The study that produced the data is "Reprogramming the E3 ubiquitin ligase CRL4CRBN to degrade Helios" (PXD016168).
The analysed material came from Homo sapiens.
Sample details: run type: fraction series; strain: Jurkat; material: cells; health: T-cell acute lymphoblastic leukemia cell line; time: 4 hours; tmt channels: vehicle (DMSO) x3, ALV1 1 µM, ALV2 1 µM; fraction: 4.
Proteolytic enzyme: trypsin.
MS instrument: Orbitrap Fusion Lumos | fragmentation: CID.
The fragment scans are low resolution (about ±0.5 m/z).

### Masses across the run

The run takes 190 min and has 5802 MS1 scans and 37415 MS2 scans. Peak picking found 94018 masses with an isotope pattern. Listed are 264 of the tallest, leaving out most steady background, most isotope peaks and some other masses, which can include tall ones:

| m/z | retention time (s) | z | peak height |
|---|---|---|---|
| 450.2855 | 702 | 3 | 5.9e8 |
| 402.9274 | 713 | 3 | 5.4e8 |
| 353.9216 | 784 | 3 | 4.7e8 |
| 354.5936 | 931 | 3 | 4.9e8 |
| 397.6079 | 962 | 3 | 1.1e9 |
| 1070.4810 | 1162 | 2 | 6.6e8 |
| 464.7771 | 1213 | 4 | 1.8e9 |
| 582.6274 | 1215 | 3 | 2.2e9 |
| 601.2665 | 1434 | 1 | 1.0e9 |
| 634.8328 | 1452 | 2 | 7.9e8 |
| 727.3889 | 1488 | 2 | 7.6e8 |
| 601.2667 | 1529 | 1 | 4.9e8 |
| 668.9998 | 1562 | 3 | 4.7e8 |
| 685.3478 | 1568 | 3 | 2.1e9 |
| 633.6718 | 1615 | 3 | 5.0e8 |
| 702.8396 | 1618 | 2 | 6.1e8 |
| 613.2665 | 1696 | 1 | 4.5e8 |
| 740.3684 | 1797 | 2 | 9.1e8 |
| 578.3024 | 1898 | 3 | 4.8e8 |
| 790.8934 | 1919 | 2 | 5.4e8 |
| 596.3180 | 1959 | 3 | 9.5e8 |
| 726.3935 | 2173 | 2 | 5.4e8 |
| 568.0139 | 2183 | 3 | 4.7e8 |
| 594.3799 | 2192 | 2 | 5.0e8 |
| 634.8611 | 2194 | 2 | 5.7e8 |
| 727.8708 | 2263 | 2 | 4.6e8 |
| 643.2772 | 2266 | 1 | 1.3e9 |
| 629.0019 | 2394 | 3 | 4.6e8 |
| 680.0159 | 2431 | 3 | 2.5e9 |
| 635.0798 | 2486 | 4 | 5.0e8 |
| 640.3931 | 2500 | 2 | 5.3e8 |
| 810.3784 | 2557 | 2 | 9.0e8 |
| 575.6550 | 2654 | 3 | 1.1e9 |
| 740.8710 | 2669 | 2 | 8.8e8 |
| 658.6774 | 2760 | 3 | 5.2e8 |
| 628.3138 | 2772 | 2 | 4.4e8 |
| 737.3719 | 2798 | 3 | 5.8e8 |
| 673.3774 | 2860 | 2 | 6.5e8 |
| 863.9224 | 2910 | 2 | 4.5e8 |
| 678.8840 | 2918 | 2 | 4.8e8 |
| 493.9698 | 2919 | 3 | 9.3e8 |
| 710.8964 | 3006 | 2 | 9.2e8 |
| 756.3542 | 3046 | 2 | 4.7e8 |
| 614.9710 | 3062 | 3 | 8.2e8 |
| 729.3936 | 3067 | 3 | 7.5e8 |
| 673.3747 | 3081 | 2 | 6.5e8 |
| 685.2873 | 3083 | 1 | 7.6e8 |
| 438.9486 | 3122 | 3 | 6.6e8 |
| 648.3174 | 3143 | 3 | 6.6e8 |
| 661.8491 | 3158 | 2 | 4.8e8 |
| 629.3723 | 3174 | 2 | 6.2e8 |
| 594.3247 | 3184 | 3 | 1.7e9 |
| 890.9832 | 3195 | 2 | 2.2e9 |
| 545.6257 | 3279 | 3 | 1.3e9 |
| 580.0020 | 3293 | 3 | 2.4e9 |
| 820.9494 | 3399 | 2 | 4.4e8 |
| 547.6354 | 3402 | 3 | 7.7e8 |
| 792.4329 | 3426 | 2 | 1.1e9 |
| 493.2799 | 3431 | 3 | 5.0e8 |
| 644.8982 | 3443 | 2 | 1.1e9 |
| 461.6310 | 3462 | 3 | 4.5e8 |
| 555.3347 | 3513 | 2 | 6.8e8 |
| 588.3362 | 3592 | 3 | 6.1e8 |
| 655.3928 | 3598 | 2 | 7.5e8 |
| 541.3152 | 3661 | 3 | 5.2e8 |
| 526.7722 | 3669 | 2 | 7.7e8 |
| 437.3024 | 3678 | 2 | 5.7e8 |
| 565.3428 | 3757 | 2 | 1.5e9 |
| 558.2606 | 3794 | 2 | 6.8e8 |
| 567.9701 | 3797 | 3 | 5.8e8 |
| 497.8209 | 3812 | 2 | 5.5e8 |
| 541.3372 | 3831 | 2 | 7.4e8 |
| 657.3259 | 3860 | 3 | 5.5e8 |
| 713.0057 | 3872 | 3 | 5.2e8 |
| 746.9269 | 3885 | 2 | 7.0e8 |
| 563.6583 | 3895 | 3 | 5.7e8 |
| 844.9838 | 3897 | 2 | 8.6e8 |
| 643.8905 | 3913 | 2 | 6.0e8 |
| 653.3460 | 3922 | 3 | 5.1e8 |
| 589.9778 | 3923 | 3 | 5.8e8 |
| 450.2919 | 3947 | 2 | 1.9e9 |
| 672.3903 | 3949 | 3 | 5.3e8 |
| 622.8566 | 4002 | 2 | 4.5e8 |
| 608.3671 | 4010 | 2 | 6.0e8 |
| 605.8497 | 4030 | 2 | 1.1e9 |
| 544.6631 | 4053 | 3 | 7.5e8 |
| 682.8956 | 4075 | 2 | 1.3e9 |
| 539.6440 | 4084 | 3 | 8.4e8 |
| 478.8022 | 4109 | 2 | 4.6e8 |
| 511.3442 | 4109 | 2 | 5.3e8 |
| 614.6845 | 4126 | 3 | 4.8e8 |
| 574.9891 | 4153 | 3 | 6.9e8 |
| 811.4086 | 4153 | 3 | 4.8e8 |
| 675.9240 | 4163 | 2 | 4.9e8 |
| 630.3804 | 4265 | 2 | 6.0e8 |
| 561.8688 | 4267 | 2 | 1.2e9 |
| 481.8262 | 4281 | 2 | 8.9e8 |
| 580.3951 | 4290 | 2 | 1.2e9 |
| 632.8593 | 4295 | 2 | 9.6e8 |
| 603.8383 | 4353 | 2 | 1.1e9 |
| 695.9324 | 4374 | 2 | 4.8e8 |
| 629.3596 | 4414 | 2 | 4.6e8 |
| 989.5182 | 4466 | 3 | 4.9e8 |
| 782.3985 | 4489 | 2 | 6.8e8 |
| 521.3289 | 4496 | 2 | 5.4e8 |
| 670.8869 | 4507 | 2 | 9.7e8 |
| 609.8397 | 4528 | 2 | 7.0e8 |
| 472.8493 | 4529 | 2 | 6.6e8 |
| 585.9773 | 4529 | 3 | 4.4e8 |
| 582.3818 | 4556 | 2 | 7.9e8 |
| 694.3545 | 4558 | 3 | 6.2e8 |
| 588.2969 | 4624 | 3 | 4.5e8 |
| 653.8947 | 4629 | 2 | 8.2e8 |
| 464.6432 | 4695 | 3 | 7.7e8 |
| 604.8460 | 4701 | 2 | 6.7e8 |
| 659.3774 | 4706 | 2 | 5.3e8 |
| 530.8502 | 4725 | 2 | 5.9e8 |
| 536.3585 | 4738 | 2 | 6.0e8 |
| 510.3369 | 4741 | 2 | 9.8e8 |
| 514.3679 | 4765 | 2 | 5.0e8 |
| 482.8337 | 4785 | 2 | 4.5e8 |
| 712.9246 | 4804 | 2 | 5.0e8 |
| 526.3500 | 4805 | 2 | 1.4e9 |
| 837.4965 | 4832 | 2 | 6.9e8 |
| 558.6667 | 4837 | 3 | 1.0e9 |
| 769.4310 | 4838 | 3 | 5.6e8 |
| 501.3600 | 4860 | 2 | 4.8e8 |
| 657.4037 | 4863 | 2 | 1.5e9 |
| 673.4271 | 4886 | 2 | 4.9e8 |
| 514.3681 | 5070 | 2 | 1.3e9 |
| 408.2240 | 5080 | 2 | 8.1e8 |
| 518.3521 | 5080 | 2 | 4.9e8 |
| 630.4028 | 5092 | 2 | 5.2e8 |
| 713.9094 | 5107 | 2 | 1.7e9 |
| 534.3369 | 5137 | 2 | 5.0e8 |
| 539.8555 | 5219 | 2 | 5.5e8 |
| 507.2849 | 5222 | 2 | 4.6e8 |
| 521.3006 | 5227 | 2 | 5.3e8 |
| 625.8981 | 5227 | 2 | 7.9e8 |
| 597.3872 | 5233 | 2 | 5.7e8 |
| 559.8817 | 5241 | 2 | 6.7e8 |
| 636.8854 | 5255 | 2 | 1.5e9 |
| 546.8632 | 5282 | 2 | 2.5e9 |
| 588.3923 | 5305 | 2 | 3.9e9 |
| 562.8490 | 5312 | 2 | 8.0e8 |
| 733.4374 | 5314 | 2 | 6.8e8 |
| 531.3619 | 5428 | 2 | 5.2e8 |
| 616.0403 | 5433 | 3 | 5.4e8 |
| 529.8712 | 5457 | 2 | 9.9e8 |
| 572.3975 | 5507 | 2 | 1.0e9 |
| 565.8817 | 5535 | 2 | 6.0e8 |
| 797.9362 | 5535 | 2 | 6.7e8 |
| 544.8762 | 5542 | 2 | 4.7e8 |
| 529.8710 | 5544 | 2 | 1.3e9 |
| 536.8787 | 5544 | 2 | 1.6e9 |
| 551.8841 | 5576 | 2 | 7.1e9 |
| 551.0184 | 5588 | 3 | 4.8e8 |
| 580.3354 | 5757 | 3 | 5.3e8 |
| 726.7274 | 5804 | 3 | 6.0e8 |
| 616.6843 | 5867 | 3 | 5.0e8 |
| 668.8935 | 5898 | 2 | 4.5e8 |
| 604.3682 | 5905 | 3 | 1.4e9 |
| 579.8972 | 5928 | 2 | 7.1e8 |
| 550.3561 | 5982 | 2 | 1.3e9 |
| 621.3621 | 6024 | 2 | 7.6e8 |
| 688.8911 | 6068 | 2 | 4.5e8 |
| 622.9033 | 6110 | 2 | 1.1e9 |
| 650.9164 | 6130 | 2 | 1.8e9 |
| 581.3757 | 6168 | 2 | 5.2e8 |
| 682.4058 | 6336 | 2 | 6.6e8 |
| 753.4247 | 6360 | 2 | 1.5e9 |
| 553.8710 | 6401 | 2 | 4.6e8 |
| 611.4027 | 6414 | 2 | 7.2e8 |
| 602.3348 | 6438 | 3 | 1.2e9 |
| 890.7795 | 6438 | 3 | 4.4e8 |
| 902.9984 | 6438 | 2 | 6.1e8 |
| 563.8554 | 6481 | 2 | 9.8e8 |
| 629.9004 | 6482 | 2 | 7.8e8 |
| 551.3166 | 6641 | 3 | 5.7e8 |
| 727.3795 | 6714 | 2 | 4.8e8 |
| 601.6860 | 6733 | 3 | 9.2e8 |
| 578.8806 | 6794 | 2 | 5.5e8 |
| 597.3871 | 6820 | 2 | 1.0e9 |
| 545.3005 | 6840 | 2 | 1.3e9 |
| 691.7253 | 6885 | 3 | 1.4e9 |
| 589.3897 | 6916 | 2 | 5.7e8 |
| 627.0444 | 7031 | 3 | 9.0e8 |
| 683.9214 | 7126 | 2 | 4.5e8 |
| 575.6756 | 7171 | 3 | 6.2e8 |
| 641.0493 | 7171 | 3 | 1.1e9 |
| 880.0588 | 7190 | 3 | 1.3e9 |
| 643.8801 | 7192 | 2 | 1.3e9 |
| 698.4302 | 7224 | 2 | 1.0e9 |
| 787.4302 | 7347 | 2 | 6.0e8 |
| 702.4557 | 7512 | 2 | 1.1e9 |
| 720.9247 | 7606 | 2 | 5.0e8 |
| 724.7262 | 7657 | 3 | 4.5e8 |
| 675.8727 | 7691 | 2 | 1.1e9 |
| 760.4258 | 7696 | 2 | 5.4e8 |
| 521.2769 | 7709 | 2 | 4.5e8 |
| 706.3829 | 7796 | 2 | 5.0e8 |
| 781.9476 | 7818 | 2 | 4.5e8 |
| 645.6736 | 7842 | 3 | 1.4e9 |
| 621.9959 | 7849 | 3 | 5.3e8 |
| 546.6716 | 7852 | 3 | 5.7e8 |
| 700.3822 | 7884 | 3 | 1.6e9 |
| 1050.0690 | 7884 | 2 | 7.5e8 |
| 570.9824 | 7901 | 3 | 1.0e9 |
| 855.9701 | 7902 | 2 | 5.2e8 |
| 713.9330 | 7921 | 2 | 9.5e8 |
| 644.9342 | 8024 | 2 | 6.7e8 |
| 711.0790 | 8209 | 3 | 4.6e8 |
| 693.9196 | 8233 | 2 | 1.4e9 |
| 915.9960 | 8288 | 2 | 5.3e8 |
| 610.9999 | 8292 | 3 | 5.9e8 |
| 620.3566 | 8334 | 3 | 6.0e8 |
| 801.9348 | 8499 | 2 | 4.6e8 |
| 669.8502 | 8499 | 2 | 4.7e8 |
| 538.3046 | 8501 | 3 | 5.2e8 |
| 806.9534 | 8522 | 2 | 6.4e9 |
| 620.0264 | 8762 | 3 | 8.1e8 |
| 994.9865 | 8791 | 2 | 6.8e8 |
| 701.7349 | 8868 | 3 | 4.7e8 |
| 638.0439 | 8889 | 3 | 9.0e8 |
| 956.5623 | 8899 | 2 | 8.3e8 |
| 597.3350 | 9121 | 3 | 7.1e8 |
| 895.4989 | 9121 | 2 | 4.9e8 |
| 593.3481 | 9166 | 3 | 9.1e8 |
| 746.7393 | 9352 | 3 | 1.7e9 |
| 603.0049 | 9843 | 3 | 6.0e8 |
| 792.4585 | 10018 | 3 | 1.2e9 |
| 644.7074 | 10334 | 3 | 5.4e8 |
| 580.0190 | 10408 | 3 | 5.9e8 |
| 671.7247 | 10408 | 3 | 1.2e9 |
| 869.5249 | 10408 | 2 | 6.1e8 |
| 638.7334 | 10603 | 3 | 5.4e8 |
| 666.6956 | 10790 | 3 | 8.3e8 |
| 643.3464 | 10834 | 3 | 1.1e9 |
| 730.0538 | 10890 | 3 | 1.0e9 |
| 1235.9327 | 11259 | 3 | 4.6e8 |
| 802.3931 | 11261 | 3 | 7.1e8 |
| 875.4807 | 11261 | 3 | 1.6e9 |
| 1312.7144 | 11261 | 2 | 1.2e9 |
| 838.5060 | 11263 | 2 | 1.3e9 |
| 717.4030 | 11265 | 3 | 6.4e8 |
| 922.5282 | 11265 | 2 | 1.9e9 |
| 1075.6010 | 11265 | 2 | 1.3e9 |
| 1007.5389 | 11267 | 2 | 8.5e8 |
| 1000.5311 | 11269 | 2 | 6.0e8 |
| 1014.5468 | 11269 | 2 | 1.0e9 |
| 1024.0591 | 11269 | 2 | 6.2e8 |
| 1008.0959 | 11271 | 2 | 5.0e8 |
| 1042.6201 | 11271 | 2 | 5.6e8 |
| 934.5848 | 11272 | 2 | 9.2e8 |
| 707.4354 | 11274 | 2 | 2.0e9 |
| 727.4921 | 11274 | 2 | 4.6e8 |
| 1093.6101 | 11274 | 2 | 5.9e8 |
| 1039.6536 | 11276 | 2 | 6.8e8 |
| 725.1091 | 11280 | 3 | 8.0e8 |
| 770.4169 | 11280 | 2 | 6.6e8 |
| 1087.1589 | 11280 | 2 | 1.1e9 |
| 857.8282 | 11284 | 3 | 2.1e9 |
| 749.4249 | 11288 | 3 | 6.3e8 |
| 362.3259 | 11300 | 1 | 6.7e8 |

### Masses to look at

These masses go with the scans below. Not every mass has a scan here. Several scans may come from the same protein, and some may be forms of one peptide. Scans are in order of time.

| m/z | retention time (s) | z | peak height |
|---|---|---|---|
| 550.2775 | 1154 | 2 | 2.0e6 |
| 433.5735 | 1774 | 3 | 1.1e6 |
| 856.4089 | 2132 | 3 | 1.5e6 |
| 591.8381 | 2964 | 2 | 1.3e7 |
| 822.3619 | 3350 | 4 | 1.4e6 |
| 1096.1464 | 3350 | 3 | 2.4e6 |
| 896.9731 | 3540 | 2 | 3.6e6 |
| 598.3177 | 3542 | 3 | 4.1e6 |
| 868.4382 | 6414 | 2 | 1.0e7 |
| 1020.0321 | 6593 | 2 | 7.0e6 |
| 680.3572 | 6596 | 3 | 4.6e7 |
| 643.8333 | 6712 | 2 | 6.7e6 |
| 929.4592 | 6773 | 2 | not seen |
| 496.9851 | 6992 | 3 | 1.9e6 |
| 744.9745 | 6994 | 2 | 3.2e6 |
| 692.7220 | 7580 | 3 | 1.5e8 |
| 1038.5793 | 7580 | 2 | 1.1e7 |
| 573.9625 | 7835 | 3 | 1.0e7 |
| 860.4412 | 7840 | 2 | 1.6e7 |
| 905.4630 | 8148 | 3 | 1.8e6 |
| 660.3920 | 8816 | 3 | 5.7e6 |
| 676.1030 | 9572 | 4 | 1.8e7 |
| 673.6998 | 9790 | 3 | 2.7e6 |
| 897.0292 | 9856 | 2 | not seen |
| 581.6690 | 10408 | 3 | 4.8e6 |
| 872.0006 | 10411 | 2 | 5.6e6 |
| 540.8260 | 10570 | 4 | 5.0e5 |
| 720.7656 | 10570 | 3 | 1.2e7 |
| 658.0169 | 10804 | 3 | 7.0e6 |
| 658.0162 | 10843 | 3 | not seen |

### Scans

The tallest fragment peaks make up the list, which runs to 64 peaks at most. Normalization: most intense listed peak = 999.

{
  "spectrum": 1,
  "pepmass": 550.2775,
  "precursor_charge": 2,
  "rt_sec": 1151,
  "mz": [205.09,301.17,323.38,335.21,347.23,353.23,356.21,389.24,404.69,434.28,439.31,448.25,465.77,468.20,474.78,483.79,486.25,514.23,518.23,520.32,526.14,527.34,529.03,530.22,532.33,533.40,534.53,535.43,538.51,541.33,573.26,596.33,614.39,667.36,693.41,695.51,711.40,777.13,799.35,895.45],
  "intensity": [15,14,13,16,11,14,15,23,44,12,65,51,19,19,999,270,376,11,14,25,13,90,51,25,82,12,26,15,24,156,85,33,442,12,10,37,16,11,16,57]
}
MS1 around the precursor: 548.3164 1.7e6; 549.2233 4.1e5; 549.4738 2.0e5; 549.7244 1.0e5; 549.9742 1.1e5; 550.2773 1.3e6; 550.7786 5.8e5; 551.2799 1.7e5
Peak assignments: 205.09 [y2 +AD]; 389.24 [y4 +PS]; 486.25 [y5 +P]; 573.26 [y6 +S]; 527.34 [b3 +(+229.16)-APE]; 614.39 [b4 +S]; 711.40 [b5 +P]; 895.45 [b7 +PS]; 596.33 [b4-18]; 541.33 [precursor-18(2+)]
Match: (+229.16)-APESPPSAD
Confidence in the match: firm, 99%

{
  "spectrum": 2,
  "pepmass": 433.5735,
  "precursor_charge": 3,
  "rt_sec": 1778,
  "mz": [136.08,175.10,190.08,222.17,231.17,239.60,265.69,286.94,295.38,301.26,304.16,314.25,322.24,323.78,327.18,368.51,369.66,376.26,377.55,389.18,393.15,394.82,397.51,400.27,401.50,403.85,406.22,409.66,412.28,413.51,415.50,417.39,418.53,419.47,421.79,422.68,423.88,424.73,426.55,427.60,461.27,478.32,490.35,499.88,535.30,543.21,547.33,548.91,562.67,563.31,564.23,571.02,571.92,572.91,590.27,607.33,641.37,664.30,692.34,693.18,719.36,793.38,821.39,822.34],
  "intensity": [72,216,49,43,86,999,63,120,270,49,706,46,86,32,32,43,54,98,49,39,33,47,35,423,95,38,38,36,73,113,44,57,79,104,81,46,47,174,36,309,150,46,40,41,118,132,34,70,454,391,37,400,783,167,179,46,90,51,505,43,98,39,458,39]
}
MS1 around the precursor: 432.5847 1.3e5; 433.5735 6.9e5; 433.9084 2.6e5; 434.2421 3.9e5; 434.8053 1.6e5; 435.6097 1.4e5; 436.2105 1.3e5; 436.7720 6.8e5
Peak assignments: 175.10 [y1 +R]; 478.32 [y3 +FR]; 239.60 [y3(2+)]; 607.33 [y4 +E]; 304.16 [y4(2+)]; 499.88 [y7(2+) +VYE]; 301.26 [b1 +(+229.16)-A]; 400.27 [b2 +V]; 563.31 [b3 +Y]; 692.34 [b4 +E]; 821.39 [b5 +E]; 562.67 [b7(2+) +FR]; 461.27 [y3-17]; 590.27 [y4-17]; 295.38 [y4-18(2+)]; 719.36 [y5-17]; 535.30 [a3]; 427.60 [precursor-18(3+)]; 136.08 [Y immonium]; 564.23 [b3 13C]; 693.18 [b4 13C]; 822.34 [b5 13C]
Match: (+229.16)-AVYEEFRR
Confidence in the match: firm, 99%

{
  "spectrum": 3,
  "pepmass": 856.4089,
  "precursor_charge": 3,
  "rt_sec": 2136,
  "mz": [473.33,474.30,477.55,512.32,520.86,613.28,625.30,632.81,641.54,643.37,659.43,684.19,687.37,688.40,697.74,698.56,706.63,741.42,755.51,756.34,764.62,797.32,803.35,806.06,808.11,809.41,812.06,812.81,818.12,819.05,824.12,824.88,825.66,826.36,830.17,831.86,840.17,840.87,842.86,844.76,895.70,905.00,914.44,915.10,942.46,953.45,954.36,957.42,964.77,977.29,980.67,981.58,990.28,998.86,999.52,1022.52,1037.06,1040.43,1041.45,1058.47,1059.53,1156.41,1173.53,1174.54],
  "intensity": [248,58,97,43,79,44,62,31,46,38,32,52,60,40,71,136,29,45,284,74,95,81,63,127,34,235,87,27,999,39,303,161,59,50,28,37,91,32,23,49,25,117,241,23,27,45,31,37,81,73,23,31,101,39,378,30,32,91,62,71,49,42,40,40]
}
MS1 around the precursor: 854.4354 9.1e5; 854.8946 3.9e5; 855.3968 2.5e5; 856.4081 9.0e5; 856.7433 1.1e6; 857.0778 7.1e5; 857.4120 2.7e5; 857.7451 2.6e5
Peak assignments: no assignments
Match: not identified

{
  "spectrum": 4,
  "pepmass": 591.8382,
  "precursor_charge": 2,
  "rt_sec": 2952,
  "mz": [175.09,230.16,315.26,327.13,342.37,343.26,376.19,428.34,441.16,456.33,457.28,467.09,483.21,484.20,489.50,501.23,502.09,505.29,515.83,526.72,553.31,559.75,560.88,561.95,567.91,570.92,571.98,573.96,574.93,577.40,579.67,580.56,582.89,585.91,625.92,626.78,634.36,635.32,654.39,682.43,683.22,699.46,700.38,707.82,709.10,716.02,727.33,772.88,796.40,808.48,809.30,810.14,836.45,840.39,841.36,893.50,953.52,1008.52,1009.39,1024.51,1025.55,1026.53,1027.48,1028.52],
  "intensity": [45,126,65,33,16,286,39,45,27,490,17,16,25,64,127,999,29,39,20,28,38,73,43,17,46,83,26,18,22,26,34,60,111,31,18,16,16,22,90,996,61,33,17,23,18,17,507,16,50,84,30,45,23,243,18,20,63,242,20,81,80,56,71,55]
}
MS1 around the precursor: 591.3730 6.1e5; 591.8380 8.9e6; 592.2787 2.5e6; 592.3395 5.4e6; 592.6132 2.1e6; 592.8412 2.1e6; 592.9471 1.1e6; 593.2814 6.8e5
Peak assignments: 175.09 [y1 +R]; 501.23 [y5]; 727.33 [y7 +PE]; 840.39 [y8 +L]; 343.26 [b1 +(+229.16)-L]; 456.33 [b2 +L]; 553.31 [b3 +P]; 682.43 [b4 +E]; 836.45 [b6 +PG]; 893.50 [b7 +G]; 1008.52 [b8 +D]; 483.21 [y5-18]; 484.20 [y5-17]; 315.26 [a1]; 428.34 [a2]; 654.39 [a4]; 808.48 [a6]; 582.89 [precursor-18(2+)]; 457.28 [b2 13C]; 502.09 [y5 13C]; 841.36 [y8 13C]; 1009.39 [b8 13C]
Match: (+229.16)-LLPEPGGDR
Confidence in the match: firm, 99%

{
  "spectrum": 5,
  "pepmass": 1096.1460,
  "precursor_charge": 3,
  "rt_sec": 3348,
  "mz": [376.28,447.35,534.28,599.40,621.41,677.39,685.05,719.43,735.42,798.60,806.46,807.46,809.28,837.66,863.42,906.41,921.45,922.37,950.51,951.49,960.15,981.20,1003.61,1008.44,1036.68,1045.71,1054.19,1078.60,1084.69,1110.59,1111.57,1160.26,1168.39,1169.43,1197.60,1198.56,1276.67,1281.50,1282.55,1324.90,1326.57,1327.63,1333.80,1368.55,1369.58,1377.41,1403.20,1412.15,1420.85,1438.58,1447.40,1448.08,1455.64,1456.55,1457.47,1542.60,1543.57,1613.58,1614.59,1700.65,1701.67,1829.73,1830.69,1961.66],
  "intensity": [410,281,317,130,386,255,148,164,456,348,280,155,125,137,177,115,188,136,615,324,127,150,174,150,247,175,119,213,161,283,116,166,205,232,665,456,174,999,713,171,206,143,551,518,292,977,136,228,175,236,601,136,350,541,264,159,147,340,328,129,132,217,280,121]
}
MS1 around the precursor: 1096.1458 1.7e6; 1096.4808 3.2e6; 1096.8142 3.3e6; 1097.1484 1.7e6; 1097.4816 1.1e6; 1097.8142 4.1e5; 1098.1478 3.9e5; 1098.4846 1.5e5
Peak assignments: 376.28 [y1 +K(+229.16)]; 447.35 [y2 +A]; 534.28 [y3 +S]; 621.41 [y4 +S]; 735.42 [y5 +N]; 863.42 [y6 +Q]; 950.51 [y7 +S]; 1110.59 [y8 +C(+57.02)]; 1197.60 [y9 +S]; 599.40 [y9(2+)]; 1326.57 [y10 +E]; 837.66 [y13(2+) +SEM]; 960.15 [y16(2+) +SSA]; 1003.61 [y17(2+) +S]; 677.39 [b4]; 806.46 [b5 +E]; 921.45 [b6 +D]; 1008.44 [b7 +S]; 1168.39 [b8 +C(+57.02)]; 1281.50 [b9 +I]; 1368.55 [b10 +S]; 685.05 [b10(2+)]; 1455.64 [b11 +S]; 1542.60 [b12 +S]; 1613.58 [b13 +A]; 1700.65 [b14 +S]; 1829.73 [b15 +E]; 981.20 [b16(2+) +M]; 1045.71 [b17(2+) +E]; 1169.43 [b19(2+) +SC(+57.02)]; 1276.67 [b21(2+) +SQ]; 1333.80 [b22(2+) +N]; 1377.41 [b23(2+) +S]; 1420.85 [b24(2+) +S]; 1456.55 [b25(2+) +A]; 798.60 [b13-18(2+)]; 906.41 [b15-18(2+)]; 1036.68 [b17-18(2+)]; 1160.26 [b19-18(2+)]; 1447.40 [b25-18(2+)]; 922.37 [b6 13C]; 951.49 [y7 13C]; 1111.57 [y8 13C]; 1198.56 [y9 13C]; 1282.55 [b9 13C]; 1327.63 [y10 13C]; 1369.58 [b10 13C]; 1543.57 [b12 13C]; 1614.59 [b13 13C]; 1701.67 [b14 13C]; 1830.69 [b15 13C]
Match: (+229.16)-C(+57.02)STVEDSC(+57.02)ISSSASEMESC(+57.02)SQNSSAK(+229.16)
Confidence in the match: firm, 99%

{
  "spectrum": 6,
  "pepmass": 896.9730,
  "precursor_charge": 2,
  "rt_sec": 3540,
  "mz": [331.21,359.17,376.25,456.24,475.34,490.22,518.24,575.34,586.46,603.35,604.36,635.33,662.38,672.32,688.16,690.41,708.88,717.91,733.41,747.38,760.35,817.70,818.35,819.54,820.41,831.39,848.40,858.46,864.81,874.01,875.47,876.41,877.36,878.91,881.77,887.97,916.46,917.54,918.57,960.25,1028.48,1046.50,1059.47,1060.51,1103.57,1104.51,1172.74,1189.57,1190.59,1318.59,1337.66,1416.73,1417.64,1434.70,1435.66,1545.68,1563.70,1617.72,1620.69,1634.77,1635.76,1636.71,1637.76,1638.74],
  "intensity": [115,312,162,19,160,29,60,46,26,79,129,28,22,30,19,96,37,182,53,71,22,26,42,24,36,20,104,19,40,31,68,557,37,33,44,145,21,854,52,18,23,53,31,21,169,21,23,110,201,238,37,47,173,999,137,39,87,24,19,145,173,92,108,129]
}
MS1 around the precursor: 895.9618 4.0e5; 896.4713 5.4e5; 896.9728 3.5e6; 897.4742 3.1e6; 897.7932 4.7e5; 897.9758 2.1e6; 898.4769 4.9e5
Peak assignments: 376.25 [y1 +K(+229.16)]; 475.34 [y2 +V]; 604.36 [y3 +E]; 733.41 [y4 +E]; 820.41 [y5 +S]; 917.54 [y6 +P]; 1046.50 [y7 +E]; 1103.57 [y8 +G]; 1190.59 [y9 +S]; 1337.66 [y10 +F]; 1434.70 [y11 +P]; 717.91 [y11(2+)]; 359.17 [b1 +(+229.16)-E]; 456.24 [b2 +P]; 603.35 [b3 +F]; 690.41 [b4 +S]; 747.38 [b5 +G]; 876.41 [b6 +E]; 1060.51 [b8 +PS]; 1189.57 [b9 +E]; 1318.59 [b10 +E]; 1417.64 [b11 +V]; 586.46 [y3-18]; 1028.48 [y7-18]; 1416.73 [y11-18]; 708.88 [y11-18(2+)]; 672.32 [b4-18]; 858.46 [b6-18]; 331.21 [a1]; 575.34 [a3]; 662.38 [a4]; 848.40 [a6]; 887.97 [precursor-18(2+)]; 877.36 [b6 13C]; 918.57 [y6 13C]; 1104.51 [y8 13C]; 1435.66 [y11 13C]
Match: (+229.16)-EPFSGEPSEEVK(+229.16)
Confidence in the match: firm, 99%

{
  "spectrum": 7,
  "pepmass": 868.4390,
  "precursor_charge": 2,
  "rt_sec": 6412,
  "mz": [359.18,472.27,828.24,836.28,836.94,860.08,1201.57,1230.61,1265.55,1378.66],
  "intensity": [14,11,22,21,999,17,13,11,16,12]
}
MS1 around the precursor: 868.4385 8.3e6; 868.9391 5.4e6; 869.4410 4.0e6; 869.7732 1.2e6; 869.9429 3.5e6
Peak assignments: 359.18 [b1 +(+229.16)-E]; 472.27 [b2 +I]
Match: (+229.16)-EIGFINYYGM(+15.99)QR
Confidence in the match: tentative, 60%
Also possible: anything else (tentative, 40%)

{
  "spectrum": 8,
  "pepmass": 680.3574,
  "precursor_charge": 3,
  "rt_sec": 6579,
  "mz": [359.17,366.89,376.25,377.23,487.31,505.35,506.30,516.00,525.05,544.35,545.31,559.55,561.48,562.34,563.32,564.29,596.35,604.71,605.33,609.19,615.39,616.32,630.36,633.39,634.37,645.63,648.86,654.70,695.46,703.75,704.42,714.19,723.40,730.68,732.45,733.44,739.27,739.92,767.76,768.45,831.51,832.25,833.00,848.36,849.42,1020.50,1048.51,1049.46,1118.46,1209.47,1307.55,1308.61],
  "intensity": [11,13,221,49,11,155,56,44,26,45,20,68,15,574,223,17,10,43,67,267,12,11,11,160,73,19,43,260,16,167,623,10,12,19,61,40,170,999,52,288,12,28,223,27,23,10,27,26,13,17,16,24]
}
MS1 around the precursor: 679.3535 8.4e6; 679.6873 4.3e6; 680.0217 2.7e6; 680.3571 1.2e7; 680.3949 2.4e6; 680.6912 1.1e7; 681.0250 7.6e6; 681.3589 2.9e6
Peak assignments: 376.25 [y1 +K(+229.16)]; 505.35 [y2 +E]; 562.34 [y3 +G]; 633.39 [y4 +A]; 732.45 [y5 +V]; 848.36 [b5]; 1048.51 [b7 +SL]; 525.05 [b7(2+)]; 604.71 [b8(2+) +C(+57.02)]; 654.70 [b9(2+) +V]; 703.75 [b10(2+) +V]; 739.27 [b11(2+) +A]; 767.76 [b12(2+) +G]; 516.00 [b7-18(2+)]; 377.23 [y1 13C]; 506.30 [y2 13C]; 563.32 [y3 13C]; 634.37 [y4 13C]
Match: (+229.16)-C(+57.02)IDTESLC(+57.02)VVAGEK(+229.16)
Confidence in the match: firm, 99%

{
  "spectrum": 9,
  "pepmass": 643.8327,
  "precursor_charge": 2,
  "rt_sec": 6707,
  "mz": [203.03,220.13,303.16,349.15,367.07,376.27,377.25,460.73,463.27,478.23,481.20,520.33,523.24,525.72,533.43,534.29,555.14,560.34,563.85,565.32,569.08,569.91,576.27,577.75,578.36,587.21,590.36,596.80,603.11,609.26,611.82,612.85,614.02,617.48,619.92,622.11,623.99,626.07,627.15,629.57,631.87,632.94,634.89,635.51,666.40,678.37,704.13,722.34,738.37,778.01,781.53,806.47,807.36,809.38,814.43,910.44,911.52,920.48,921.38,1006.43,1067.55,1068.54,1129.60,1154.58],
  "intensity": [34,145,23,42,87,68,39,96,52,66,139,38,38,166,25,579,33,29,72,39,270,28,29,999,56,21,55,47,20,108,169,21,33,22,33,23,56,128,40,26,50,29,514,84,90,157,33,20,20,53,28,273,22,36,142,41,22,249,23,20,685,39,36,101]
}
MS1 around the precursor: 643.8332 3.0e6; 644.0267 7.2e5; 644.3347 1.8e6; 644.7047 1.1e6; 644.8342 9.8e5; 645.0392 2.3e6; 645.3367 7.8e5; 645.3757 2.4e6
Peak assignments: 220.13 [y2 +SN]; 367.07 [y3 +F]; 481.20 [y4 +N]; 609.26 [y5 +Q]; 722.34 [y6 +L]; 809.38 [y7 +S]; 910.44 [y8 +T]; 377.25 [b1 +(+229.16)-F]; 478.23 [b2 +T]; 565.32 [b3 +S]; 678.37 [b4 +L]; 806.47 [b5 +Q]; 920.48 [b6 +N]; 1067.55 [b7 +F]; 1154.58 [b8 +S]; 203.03 [y2-17]; 463.27 [y4-18]; 634.89 [precursor-18(2+)]; 807.36 [b5 13C]; 911.52 [y8 13C]; 921.38 [b6 13C]; 1068.54 [b7 13C]
Match: (+229.16)-FTSLQNFSN
Confidence in the match: firm, 99%

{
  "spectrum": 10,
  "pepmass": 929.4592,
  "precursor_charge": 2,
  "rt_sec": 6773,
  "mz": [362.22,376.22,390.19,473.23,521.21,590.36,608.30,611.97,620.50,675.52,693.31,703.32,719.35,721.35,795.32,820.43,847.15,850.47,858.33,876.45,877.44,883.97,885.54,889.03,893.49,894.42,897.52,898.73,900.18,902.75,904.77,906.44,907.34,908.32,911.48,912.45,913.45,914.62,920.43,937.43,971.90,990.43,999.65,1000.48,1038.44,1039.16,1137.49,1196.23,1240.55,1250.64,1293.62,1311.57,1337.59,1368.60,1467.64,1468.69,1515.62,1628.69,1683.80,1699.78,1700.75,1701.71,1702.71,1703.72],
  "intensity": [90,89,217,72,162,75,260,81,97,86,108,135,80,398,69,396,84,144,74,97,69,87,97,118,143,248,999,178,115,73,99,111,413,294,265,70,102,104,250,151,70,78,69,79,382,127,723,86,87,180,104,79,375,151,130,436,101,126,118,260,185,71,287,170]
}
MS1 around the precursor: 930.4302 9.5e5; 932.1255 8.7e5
Peak assignments: 719.35 [y7]; 850.47 [y8 +M]; 937.43 [y9 +S]; 1038.44 [y10 +T]; 1137.49 [y11 +V]; 1250.64 [y12 +I]; 1337.59 [y13 +S]; 1468.69 [y14 +M]; 390.19 [b1 +(+229.16)-C(+57.02)]; 521.21 [b2 +M]; 608.30 [b3 +S]; 721.35 [b4 +I]; 820.43 [b5 +V]; 1240.55 [b9]; 1311.57 [b10 +A]; 1368.60 [b11 +G]; 1467.64 [b12 +V]; 1683.80 [b14 +SE]; 473.23 [y4-17]; 590.36 [b3-18]; 703.32 [b4-18]; 990.43 [b7-18]; 1293.62 [b10-18]; 362.22 [a1]; 693.31 [a4]; 893.49 [a6]
Match: (+229.16)-C(+57.02)MSIVTSMTAGVSER
Confidence in the match: firm, 99%

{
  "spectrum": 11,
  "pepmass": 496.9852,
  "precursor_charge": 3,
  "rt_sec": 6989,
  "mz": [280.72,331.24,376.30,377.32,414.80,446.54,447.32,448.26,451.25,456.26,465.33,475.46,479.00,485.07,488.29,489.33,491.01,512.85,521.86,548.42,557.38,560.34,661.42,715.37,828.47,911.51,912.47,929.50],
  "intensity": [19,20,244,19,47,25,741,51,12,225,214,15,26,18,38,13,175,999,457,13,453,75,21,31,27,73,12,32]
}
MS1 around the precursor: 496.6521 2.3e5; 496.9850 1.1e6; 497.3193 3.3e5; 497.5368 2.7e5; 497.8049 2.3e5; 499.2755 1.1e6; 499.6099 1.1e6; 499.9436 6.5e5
Peak assignments: 376.30 [y1 +K(+229.16)]; 447.32 [y2 +A]; 560.34 [y3 +I]; 661.42 [y4 +T]; 488.29 [y7(2+) +AEL]; 715.37 [b5]; 828.47 [b6 +L]; 414.80 [b6(2+)]; 929.50 [b7 +T]; 465.33 [b7(2+)]; 521.86 [b8(2+) +I]; 557.38 [b9(2+) +A]; 479.00 [y7-18(2+)]; 911.51 [b7-18]; 456.26 [b7-18(2+)]; 512.85 [b8-18(2+)]; 491.01 [precursor-18(3+)]; 377.32 [y1 13C]; 448.26 [y2 13C]; 912.47 [b7-18 13C]
Match: (+229.16)-LATAELTIAK(+229.16)
Confidence in the match: firm, 99%

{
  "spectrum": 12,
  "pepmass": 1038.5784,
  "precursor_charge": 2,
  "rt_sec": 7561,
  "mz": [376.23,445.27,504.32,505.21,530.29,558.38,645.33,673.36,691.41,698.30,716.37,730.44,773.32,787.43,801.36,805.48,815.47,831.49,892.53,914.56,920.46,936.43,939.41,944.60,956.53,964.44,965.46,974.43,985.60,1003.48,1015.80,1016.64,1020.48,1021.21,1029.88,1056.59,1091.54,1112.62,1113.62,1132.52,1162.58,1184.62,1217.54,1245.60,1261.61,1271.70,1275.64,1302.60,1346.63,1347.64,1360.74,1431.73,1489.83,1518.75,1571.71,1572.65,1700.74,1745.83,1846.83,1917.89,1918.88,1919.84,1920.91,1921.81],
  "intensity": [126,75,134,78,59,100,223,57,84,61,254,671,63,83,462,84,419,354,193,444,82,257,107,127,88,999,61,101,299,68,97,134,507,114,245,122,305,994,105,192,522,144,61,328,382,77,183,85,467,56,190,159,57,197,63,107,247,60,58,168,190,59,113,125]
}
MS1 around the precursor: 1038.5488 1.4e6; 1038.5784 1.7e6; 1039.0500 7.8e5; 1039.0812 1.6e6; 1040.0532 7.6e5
Peak assignments: 376.23 [y1 +K(+229.16)]; 691.41 [y3 +WE]; 805.48 [y4 +N]; 892.53 [y5 +S]; 1020.48 [y6 +Q]; 1091.54 [y7 +A]; 1162.58 [y8 +A]; 1261.61 [y9 +V]; 1360.74 [y10 +V]; 1431.73 [y11 +A]; 1518.75 [y12 +S]; 1745.83 [y14 +NL]; 445.27 [b2 +(+229.16)-TN]; 558.38 [b3 +L]; 645.33 [b4 +S]; 716.37 [b5 +A]; 815.47 [b6 +V]; 914.56 [b7 +V]; 985.60 [b8 +A]; 1056.59 [b9 +A]; 1184.62 [b10 +Q]; 1271.70 [b11 +S]; 1571.71 [b13 +NW]; 1700.74 [b14 +E]; 673.36 [y3-18]; 1003.48 [y6-17]; 698.30 [b5-18]; 530.29 [a3]; 787.43 [a6 or y4-18]; 1029.88 [precursor-18(2+)]
Match: (+229.16)-TNLSAVVAAQSNWEK(+229.16)
Confidence in the match: firm, 99%

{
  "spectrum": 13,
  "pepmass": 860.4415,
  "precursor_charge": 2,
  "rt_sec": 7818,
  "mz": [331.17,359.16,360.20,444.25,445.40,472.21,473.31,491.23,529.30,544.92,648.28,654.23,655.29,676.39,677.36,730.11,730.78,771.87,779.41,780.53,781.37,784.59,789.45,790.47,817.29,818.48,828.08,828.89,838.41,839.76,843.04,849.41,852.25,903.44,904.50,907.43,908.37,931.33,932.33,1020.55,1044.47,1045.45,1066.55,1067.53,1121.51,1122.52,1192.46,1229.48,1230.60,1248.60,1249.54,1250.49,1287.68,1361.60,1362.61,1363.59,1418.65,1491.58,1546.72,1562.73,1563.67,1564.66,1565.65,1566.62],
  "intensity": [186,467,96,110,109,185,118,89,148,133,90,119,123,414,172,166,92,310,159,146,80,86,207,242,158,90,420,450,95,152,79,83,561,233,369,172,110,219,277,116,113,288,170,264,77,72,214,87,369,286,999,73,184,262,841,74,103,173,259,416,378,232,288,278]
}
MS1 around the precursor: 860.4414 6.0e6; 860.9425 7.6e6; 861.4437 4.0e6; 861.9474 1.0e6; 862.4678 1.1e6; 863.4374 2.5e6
Peak assignments: 491.23 [y4]; 654.23 [y5 +Y]; 817.29 [y6 +Y]; 931.33 [y7 +N]; 1044.47 [y8 +I]; 1248.60 [y10 +GF]; 1361.60 [y11 +I]; 359.16 [b1 +(+229.16)-E]; 472.21 [b2 +I]; 529.30 [b3 +G]; 676.39 [b4 +F]; 789.45 [b5 +I]; 903.44 [b6 +N]; 1066.55 [b7 +Y]; 1229.48 [b8 +Y]; 331.17 [a1]; 444.25 [a2]; 648.28 [a4]; 852.25 [precursor-17(2+)]; 360.20 [b1 13C]; 677.36 [b4 13C]; 818.48 [y6 13C]
Match: (+229.16)-EIGFINYYGMQR
Confidence in the match: firm, 99%

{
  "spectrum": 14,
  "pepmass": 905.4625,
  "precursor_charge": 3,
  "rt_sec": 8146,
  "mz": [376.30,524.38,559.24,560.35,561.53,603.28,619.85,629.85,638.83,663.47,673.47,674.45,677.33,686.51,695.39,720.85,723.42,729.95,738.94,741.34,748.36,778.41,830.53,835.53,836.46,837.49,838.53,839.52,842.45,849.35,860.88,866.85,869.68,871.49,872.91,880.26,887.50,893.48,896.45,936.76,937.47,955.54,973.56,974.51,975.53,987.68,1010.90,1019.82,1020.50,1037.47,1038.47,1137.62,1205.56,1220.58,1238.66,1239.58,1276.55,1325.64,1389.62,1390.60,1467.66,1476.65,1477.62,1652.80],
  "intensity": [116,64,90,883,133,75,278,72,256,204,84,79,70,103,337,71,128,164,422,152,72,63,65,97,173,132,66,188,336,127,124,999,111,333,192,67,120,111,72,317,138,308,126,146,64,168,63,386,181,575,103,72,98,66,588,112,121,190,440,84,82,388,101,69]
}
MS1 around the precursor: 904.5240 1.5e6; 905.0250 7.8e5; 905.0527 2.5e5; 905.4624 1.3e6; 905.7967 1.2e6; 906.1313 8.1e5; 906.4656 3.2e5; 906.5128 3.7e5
Peak assignments: 376.30 [y1 +K(+229.16)]; 560.35 [y3 +PS]; 741.34 [y4 +T(+79.97)]; 842.45 [y5 +T]; 955.54 [y6 +L]; 1238.66 [y9 +PSV]; 619.85 [y9(2+)]; 1325.64 [y10 +S]; 663.47 [y10(2+)]; 839.52 [y14(2+)]; 1019.82 [y18(2+)]; 677.33 [b4]; 748.36 [b5 +A]; 849.35 [b6 +T]; 1037.47 [b8 +ST]; 1205.56 [b10 +PA]; 603.28 [b10(2+)]; 1276.55 [b11 +A]; 638.83 [b11(2+)]; 1389.62 [b12 +L]; 695.39 [b12(2+)]; 1476.65 [b13 +S]; 738.94 [b13(2+)]; 936.76 [b17(2+)]; 987.68 [b18(2+) +T]; 723.42 [y4-18]; 1220.58 [y9-18]; 830.53 [y14-18(2+)]; 1020.50 [b8-17]; 629.85 [b11-18(2+)]; 686.51 [b12-18(2+)]; 729.95 [b13-18(2+)]; 778.41 [b14-18(2+)]; 871.49 [b16-18(2+)]; 872.91 [precursor-98(3+)]; 561.53 [y3 13C]; 1038.47 [b8 13C]; 1239.58 [y9 13C]; 1390.60 [b12 13C]; 1477.62 [b13 13C]
Match: (+229.16)-DSMNATSTPAALSPSVLTT(+79.97)PSK(+229.16)
Confidence in the match: firm, 98%

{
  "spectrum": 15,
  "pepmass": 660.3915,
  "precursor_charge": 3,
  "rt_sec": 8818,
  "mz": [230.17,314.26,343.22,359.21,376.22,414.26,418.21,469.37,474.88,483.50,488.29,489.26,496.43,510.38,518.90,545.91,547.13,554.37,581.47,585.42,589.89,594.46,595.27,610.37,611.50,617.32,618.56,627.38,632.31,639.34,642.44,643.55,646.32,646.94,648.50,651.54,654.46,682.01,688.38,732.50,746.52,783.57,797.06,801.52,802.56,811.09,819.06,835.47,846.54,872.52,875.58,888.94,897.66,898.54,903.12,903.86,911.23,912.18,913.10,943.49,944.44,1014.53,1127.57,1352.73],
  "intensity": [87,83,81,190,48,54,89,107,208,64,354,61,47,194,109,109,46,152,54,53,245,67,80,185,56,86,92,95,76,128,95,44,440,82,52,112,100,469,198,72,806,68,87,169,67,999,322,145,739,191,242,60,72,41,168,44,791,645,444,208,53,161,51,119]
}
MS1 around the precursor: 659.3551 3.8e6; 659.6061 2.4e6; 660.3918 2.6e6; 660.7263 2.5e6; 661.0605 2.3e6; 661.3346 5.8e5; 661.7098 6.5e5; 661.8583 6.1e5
Peak assignments: 359.21 [y3 +ALR]; 488.29 [y4 +E]; 617.32 [y5 +E]; 688.38 [y6 +A]; 801.52 [y7 +L]; 872.52 [y8 +A]; 943.49 [y9 +A]; 1014.53 [y10 +A]; 1127.57 [y11 +L]; 1352.73 [y13 +PQ]; 819.06 [y16(2+) +AGR]; 343.22 [b1 +(+229.16)-L]; 414.26 [b2 +A]; 627.38 [b4 +GR]; 314.26 [b4(2+)]; 483.50 [b7(2+) +PQL]; 518.90 [b8(2+) +A]; 554.37 [b9(2+) +A]; 589.89 [b10(2+) +A]; 646.32 [b11(2+) +L]; 682.01 [b12(2+) +A]; 746.52 [b13(2+) +E]; 811.09 [b14(2+) +E]; 846.54 [b15(2+) +A]; 903.12 [b16(2+) +L]; 610.37 [b4-17]; 835.47 [b6-17]; 654.46 [precursor-18(3+)]; 489.26 [y4 13C]; 611.50 [b4-17 13C]; 802.56 [y7 13C]; 944.44 [y9 13C]
Match: (+229.16)-LAGRPQLAAALAEEALR
Confidence in the match: firm, 99%

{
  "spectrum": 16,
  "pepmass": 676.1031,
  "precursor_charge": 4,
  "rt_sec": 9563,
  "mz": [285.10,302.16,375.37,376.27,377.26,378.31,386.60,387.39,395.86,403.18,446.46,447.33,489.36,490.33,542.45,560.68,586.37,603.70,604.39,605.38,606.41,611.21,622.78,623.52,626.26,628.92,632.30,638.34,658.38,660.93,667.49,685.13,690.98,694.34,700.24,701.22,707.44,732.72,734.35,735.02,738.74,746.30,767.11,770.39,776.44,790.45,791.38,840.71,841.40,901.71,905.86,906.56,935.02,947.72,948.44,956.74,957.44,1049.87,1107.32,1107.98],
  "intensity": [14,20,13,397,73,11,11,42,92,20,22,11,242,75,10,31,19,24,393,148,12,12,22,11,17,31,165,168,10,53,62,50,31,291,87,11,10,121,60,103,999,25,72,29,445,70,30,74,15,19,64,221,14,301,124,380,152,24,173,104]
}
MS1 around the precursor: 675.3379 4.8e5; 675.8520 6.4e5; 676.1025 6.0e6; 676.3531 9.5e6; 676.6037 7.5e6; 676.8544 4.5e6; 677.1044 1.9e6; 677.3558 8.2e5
Peak assignments: 376.27 [y1 +K(+229.16)]; 489.36 [y2 +I]; 604.39 [y3 +D]; 790.45 [y4 +W]; 395.86 [y4(2+)]; 446.46 [y5(2+) +T]; 694.34 [b4]; 660.93 [b9(2+)]; 734.35 [b10(2+) +F]; 840.71 [b12(2+) +PD]; 905.86 [b13(2+) +M]; 956.74 [b14(2+) +T]; 638.34 [b14(3+)]; 700.24 [b15(3+) +W]; 1107.32 [b16(2+) +D]; 738.74 [b16(3+)]; 947.72 [b14-18(2+)]; 776.44 [b17(3+) or b5-17]; 377.26 [y1 13C]; 490.33 [y2 13C]; 605.38 [y3 13C]; 791.38 [y4 13C]
Match: (+229.16)-LHTLVTEHC(+57.02)FPDMTWDIK(+229.16)
Confidence in the match: firm, 99%

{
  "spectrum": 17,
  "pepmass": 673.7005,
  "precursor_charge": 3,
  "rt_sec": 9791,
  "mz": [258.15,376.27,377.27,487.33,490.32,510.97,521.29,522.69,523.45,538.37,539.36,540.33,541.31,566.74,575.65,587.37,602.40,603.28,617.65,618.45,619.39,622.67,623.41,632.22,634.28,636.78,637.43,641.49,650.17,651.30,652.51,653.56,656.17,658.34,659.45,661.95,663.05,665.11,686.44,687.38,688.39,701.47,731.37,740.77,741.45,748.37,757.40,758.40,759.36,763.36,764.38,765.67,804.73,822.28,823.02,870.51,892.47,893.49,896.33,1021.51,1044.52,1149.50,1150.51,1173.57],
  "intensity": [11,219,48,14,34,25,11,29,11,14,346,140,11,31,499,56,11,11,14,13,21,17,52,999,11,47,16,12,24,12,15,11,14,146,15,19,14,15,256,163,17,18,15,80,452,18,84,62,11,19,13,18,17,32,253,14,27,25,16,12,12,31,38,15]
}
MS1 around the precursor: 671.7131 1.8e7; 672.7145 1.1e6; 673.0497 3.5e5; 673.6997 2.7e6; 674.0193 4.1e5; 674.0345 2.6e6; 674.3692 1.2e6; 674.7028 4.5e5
Peak assignments: 376.27 [y1 +K(+229.16)]; 539.36 [y2 +Y]; 686.44 [y3 +F]; 757.40 [y4 +A]; 892.47 [b5]; 510.97 [b6(2+) +Q]; 1149.50 [b7 +E]; 575.65 [b7(2+)]; 632.22 [b8(2+) +L]; 658.34 [b9-18(2+)]; 740.77 [b10(2+) or y10-18(2+)]; 377.27 [y1 13C]; 540.33 [y2 13C]
Match: (+229.16)-QYELEQELAFYK(+229.16)
Confidence in the match: firm, 99%

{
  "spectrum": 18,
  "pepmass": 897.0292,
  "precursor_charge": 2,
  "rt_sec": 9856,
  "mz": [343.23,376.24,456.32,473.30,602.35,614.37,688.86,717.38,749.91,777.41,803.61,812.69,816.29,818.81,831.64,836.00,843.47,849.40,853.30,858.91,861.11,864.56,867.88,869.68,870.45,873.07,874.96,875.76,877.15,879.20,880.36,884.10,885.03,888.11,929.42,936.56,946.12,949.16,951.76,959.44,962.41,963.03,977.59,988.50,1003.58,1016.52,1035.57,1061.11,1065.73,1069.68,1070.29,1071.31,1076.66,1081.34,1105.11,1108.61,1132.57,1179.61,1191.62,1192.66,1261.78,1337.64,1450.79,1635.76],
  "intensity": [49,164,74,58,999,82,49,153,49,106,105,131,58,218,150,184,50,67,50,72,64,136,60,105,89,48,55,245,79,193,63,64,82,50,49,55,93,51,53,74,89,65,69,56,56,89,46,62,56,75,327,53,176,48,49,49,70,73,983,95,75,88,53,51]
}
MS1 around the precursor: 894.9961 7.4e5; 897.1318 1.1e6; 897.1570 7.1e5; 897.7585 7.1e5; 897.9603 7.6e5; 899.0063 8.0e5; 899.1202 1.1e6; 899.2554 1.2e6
Peak assignments: 376.24 [y1 +K(+229.16)]; 602.35 [y3 +PE]; 717.38 [y4 +D]; 816.29 [y5 +V]; 929.42 [y6 +L]; 1016.52 [y7 +S]; 1179.61 [y8 +Y]; 1337.64 [y10 +SA]; 1450.79 [y11 +I]; 343.23 [b1 +(+229.16)-L]; 456.32 [b2 +I]; 614.37 [b4 +SA]; 777.41 [b5 +Y]; 864.56 [b6 +S]; 977.59 [b7 +L]; 1076.66 [b8 +V]; 1191.62 [b9 +D]; 888.11 [precursor-18(2+)]; 1192.66 [b9 13C]
Match: (+229.16)-LISAYSLVDPEK(+229.16)
Confidence in the match: firm, 99%

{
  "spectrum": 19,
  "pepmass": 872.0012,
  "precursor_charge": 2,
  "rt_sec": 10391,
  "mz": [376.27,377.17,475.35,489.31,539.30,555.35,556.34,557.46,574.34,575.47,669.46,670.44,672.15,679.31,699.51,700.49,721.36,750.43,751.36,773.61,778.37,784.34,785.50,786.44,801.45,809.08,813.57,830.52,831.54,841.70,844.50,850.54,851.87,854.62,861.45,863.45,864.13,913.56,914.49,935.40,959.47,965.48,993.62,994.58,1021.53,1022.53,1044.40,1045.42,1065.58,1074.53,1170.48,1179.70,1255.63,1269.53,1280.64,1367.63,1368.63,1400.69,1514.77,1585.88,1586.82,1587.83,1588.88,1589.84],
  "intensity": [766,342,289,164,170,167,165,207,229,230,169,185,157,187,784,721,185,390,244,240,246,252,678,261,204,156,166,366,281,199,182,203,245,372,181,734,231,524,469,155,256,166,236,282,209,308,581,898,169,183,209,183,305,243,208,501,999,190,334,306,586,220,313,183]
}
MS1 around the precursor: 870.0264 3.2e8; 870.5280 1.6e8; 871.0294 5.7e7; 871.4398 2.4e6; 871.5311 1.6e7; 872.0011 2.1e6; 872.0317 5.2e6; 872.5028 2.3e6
Peak assignments: 376.27 [y1 +K(+229.16)]; 489.31 [y2 +L]; 699.51 [y4 +PL]; 830.52 [y5 +M]; 993.62 [y6 +Y]; 679.31 [b4]; 750.43 [b5 +A]; 913.56 [b6 +Y]; 1044.40 [b7 +M]; 1367.63 [b10 +PLL]; 863.45 [precursor-18(2+)]; 751.36 [b5 13C]
Match: (+229.16)-FSTNAYMPLLK(+229.16)
Confidence in the match: firm, 99%

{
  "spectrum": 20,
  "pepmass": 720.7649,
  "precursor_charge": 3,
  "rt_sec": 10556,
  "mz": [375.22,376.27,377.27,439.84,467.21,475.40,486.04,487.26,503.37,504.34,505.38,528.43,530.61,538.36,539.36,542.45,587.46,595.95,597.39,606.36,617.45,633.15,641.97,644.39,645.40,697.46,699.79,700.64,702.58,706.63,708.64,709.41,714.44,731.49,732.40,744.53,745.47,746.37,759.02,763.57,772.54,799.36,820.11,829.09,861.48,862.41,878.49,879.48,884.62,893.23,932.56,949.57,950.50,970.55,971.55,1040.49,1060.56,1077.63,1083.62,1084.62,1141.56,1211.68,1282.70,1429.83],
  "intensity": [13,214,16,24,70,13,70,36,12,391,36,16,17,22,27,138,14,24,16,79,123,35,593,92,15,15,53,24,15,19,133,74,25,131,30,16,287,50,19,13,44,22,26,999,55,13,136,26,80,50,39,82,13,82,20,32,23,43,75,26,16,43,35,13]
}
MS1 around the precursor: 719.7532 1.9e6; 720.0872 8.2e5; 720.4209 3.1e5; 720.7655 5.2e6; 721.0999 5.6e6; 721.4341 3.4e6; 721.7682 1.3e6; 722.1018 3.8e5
Peak assignments: 376.27 [y1 +K(+229.16)]; 504.34 [y2 +Q]; 617.45 [y3 +L]; 731.49 [y4 +N]; 878.49 [y5 +F]; 439.84 [y5(2+)]; 949.57 [y6 +A]; 1077.63 [y7 +Q]; 539.36 [y7(2+)]; 595.95 [y8(2+) +I]; 708.64 [y10(2+) +PQ]; 644.39 [b4]; 745.47 [b5 +T]; 970.55 [b7 +PQ]; 1083.62 [b8 +I]; 542.45 [b8(2+)]; 1211.68 [b9 +Q]; 606.36 [b9(2+)]; 1282.70 [b10 +A]; 641.97 [b10(2+)]; 1429.83 [b11 +F]; 772.54 [b12(2+) +N]; 829.09 [b13(2+) +L]; 893.23 [b14(2+) +Q]; 714.44 [y4-17]; 861.48 [y5-17]; 932.56 [y6-17]; 1060.56 [y7-17]; 820.11 [b13-18(2+)]; 377.27 [y1 13C]; 505.38 [y2 13C]; 645.40 [b4 13C]; 732.40 [y4 13C]; 746.37 [b5 13C]; 862.41 [y5-17 13C]; 879.48 [y5 13C]; 950.50 [y6 13C]; 971.55 [b7 13C]; 1084.62 [b8 13C]
Match: (+229.16)-ISTITPQIQAFNLQK(+229.16)
Confidence in the match: firm, 99%

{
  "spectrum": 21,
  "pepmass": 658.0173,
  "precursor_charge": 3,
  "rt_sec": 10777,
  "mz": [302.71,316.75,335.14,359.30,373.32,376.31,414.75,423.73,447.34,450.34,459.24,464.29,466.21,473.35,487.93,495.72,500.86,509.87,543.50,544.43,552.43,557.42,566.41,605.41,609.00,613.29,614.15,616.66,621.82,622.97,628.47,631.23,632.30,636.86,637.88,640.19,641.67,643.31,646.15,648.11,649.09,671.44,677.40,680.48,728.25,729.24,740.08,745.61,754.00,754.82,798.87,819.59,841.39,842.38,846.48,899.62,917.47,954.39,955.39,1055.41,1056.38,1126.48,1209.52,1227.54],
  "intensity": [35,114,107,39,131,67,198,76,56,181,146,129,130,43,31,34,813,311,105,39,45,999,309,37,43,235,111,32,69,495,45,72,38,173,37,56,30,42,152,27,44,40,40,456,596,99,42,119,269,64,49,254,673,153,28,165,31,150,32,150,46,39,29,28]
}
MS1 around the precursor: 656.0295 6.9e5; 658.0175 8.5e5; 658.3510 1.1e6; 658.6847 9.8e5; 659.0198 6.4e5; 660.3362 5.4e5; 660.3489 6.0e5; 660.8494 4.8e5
Peak assignments: 335.14 [y2 +C(+57.02)R]; 466.21 [y3 +M]; 613.29 [y4 +F]; 728.25 [y5 +D]; 841.39 [y6 +L]; 954.39 [y7 +L]; 1055.41 [y8 +T]; 1126.48 [y9 +A]; 1227.54 [y10 +T]; 464.29 [b2 +(+229.16)-PH]; 316.75 [b4(2+) +PA]; 373.32 [b5(2+) +I]; 846.48 [b6 +T]; 423.73 [b6(2+)]; 917.47 [b7 +A]; 459.24 [b7(2+)]; 509.87 [b8(2+) +T]; 566.41 [b9(2+) +L]; 622.97 [b10(2+) +L]; 680.48 [b11(2+) +D]; 754.00 [b12(2+) +F]; 819.59 [b13(2+) +M]; 899.62 [b14(2+) +C(+57.02)]; 450.34 [b7-18(2+)]; 500.86 [b8-18(2+)]; 557.42 [b9-18(2+)]; 614.15 [y4 13C]; 729.24 [y5 13C]; 842.38 [y6 13C]; 955.39 [y7 13C]; 1056.38 [y8 13C]
Match: (+229.16)-PHPAITATLLDFMC(+57.02)R
Confidence in the match: firm, 99%

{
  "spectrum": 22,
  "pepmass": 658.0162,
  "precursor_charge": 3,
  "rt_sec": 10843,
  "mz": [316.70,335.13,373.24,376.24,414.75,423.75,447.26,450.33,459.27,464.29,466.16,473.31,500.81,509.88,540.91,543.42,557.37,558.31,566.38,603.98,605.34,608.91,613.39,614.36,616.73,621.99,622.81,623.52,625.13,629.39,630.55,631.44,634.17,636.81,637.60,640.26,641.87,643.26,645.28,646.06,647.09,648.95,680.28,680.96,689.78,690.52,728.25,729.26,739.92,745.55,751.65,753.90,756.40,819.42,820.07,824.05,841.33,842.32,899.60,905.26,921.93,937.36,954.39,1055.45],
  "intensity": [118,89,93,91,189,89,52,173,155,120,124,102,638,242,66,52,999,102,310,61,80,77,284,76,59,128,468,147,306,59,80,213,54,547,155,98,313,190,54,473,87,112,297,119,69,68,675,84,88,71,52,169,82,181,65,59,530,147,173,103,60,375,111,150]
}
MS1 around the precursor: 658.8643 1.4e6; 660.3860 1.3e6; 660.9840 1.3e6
Same precursor as scan 21. Recurring here: that scan's b13(2+), y2, y3, y4, y5, y6, y7 and y8.
Peak assignments: 335.13 [y2 +C(+57.02)R]; 466.16 [y3 +M]; 613.39 [y4 +F]; 728.25 [y5 +D]; 841.33 [y6 +L]; 954.39 [y7 +L]; 1055.45 [y8 +T]; 464.29 [b2 +(+229.16)-PH]; 316.70 [b4(2+) +PA]; 373.24 [b5(2+) +I]; 423.75 [b6(2+) +T]; 459.27 [b7(2+) +A]; 509.88 [b8(2+) +T]; 566.38 [b9(2+) +L]; 622.81 [b10(2+) +L]; 680.28 [b11(2+) +D]; 753.90 [b12(2+) +F]; 819.42 [b13(2+) +M]; 450.33 [b7-18(2+)]; 500.81 [b8-18(2+)]; 557.37 [b9-18(2+)]; 899.60 [b14(2+) or b7-18]; 614.36 [y4 13C]; 729.26 [y5 13C]; 842.32 [y6 13C]
Match: (+229.16)-PHPAITATLLDFMC(+57.02)R
Confidence in the match: firm, 99%

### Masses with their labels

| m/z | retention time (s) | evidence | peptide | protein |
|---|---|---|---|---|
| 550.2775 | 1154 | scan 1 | (+229.16)-APESPPSAD | POLR2M |
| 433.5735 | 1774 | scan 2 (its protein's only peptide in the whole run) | (+229.16)-AVYEEFRR | HERC5 (rests on one peptide) |
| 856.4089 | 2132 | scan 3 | not assigned | - |
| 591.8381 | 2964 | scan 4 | (+229.16)-LLPEPGGDR | TARBP1 |
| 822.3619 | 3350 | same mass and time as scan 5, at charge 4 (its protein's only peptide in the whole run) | (+229.16)-C(+57.02)STVEDSC(+57.02)ISSSASEMESC(+57.02)SQNSSAK(+229.16) | SENP6 (rests on one peptide) |
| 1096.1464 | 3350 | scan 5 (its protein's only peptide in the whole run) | (+229.16)-C(+57.02)STVEDSC(+57.02)ISSSASEMESC(+57.02)SQNSSAK(+229.16) | SENP6 (rests on one peptide) |
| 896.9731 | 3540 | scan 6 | (+229.16)-EPFSGEPSEEVK(+229.16) | GON4L |
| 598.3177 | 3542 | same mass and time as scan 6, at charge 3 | (+229.16)-EPFSGEPSEEVK(+229.16) | GON4L |
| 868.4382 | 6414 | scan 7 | (+229.16)-EIGFINYYGM(+15.99)QR (uncertain) | PUS7, if the peptide is right |
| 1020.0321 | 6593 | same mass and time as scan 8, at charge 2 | (+229.16)-C(+57.02)IDTESLC(+57.02)VVAGEK(+229.16) | EXOSC9 |
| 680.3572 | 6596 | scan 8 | (+229.16)-C(+57.02)IDTESLC(+57.02)VVAGEK(+229.16) | EXOSC9 |
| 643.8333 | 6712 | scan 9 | (+229.16)-FTSLQNFSN | CDC27 |
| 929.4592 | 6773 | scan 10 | (+229.16)-C(+57.02)MSIVTSMTAGVSER | INTS3 |
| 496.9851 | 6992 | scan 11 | (+229.16)-LATAELTIAK(+229.16) | CNTRL |
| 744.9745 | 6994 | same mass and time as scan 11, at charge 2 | (+229.16)-LATAELTIAK(+229.16) | CNTRL |
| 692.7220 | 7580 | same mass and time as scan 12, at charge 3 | (+229.16)-TNLSAVVAAQSNWEK(+229.16) | SRP72 |
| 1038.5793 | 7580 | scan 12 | (+229.16)-TNLSAVVAAQSNWEK(+229.16) | SRP72 |
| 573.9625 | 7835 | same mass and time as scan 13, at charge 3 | (+229.16)-EIGFINYYGMQR | PUS7 |
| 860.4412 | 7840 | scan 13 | (+229.16)-EIGFINYYGMQR | PUS7 |
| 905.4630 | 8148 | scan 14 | (+229.16)-DSMNATSTPAALSPSVLTT(+79.97)PSK(+229.16) | HIRA |
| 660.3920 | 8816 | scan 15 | (+229.16)-LAGRPQLAAALAEEALR | TARBP1 |
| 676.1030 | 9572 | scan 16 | (+229.16)-LHTLVTEHC(+57.02)FPDMTWDIK(+229.16) | MRPL45 |
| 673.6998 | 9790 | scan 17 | (+229.16)-QYELEQELAFYK(+229.16) | CNTRL |
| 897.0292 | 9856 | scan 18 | (+229.16)-LISAYSLVDPEK(+229.16) | SRP72 |
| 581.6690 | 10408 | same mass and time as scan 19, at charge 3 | (+229.16)-FSTNAYMPLLK(+229.16) | TARBP1 |
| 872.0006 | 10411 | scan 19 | (+229.16)-FSTNAYMPLLK(+229.16) | TARBP1 |
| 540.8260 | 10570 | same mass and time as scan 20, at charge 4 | (+229.16)-ISTITPQIQAFNLQK(+229.16) | CDC27 |
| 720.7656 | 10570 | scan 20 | (+229.16)-ISTITPQIQAFNLQK(+229.16) | CDC27 |
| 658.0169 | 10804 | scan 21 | (+229.16)-PHPAITATLLDFMC(+57.02)R | INTS3 |
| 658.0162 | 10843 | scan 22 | (+229.16)-PHPAITATLLDFMC(+57.02)R | INTS3 |

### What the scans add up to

- Scans 4, 15 and 19: 3 peptides of tRNA (guanosine(18)-2'-O)-methyltransferase TARBP1 (TARBP1, Q13395). These scans cover residues 110-126, 240-248 and 677-687 of its 1621 residues.
- Scans 9 and 20: 2 peptides of Cell division cycle protein 27 homolog (CDC27, P30260). These scans cover residues 170-178 and 442-456 of its 824 residues.
- Scans 10, 21 and 22: 2 peptides of Integrator complex subunit 3 (INTS3, Q68E01). These scans cover residues 55-69 and 426-440 of its 1043 residues.
- Scans 11 and 17: 2 peptides of Centriolin (CNTRL, Q7Z7A1). These scans cover residues 349-360 and 989-998 of its 2325 residues.
- Scans 12 and 18: 2 peptides of Signal recognition particle subunit SRP72 (SRP72, O76094). These scans cover residues 149-163 and 487-498 of its 671 residues.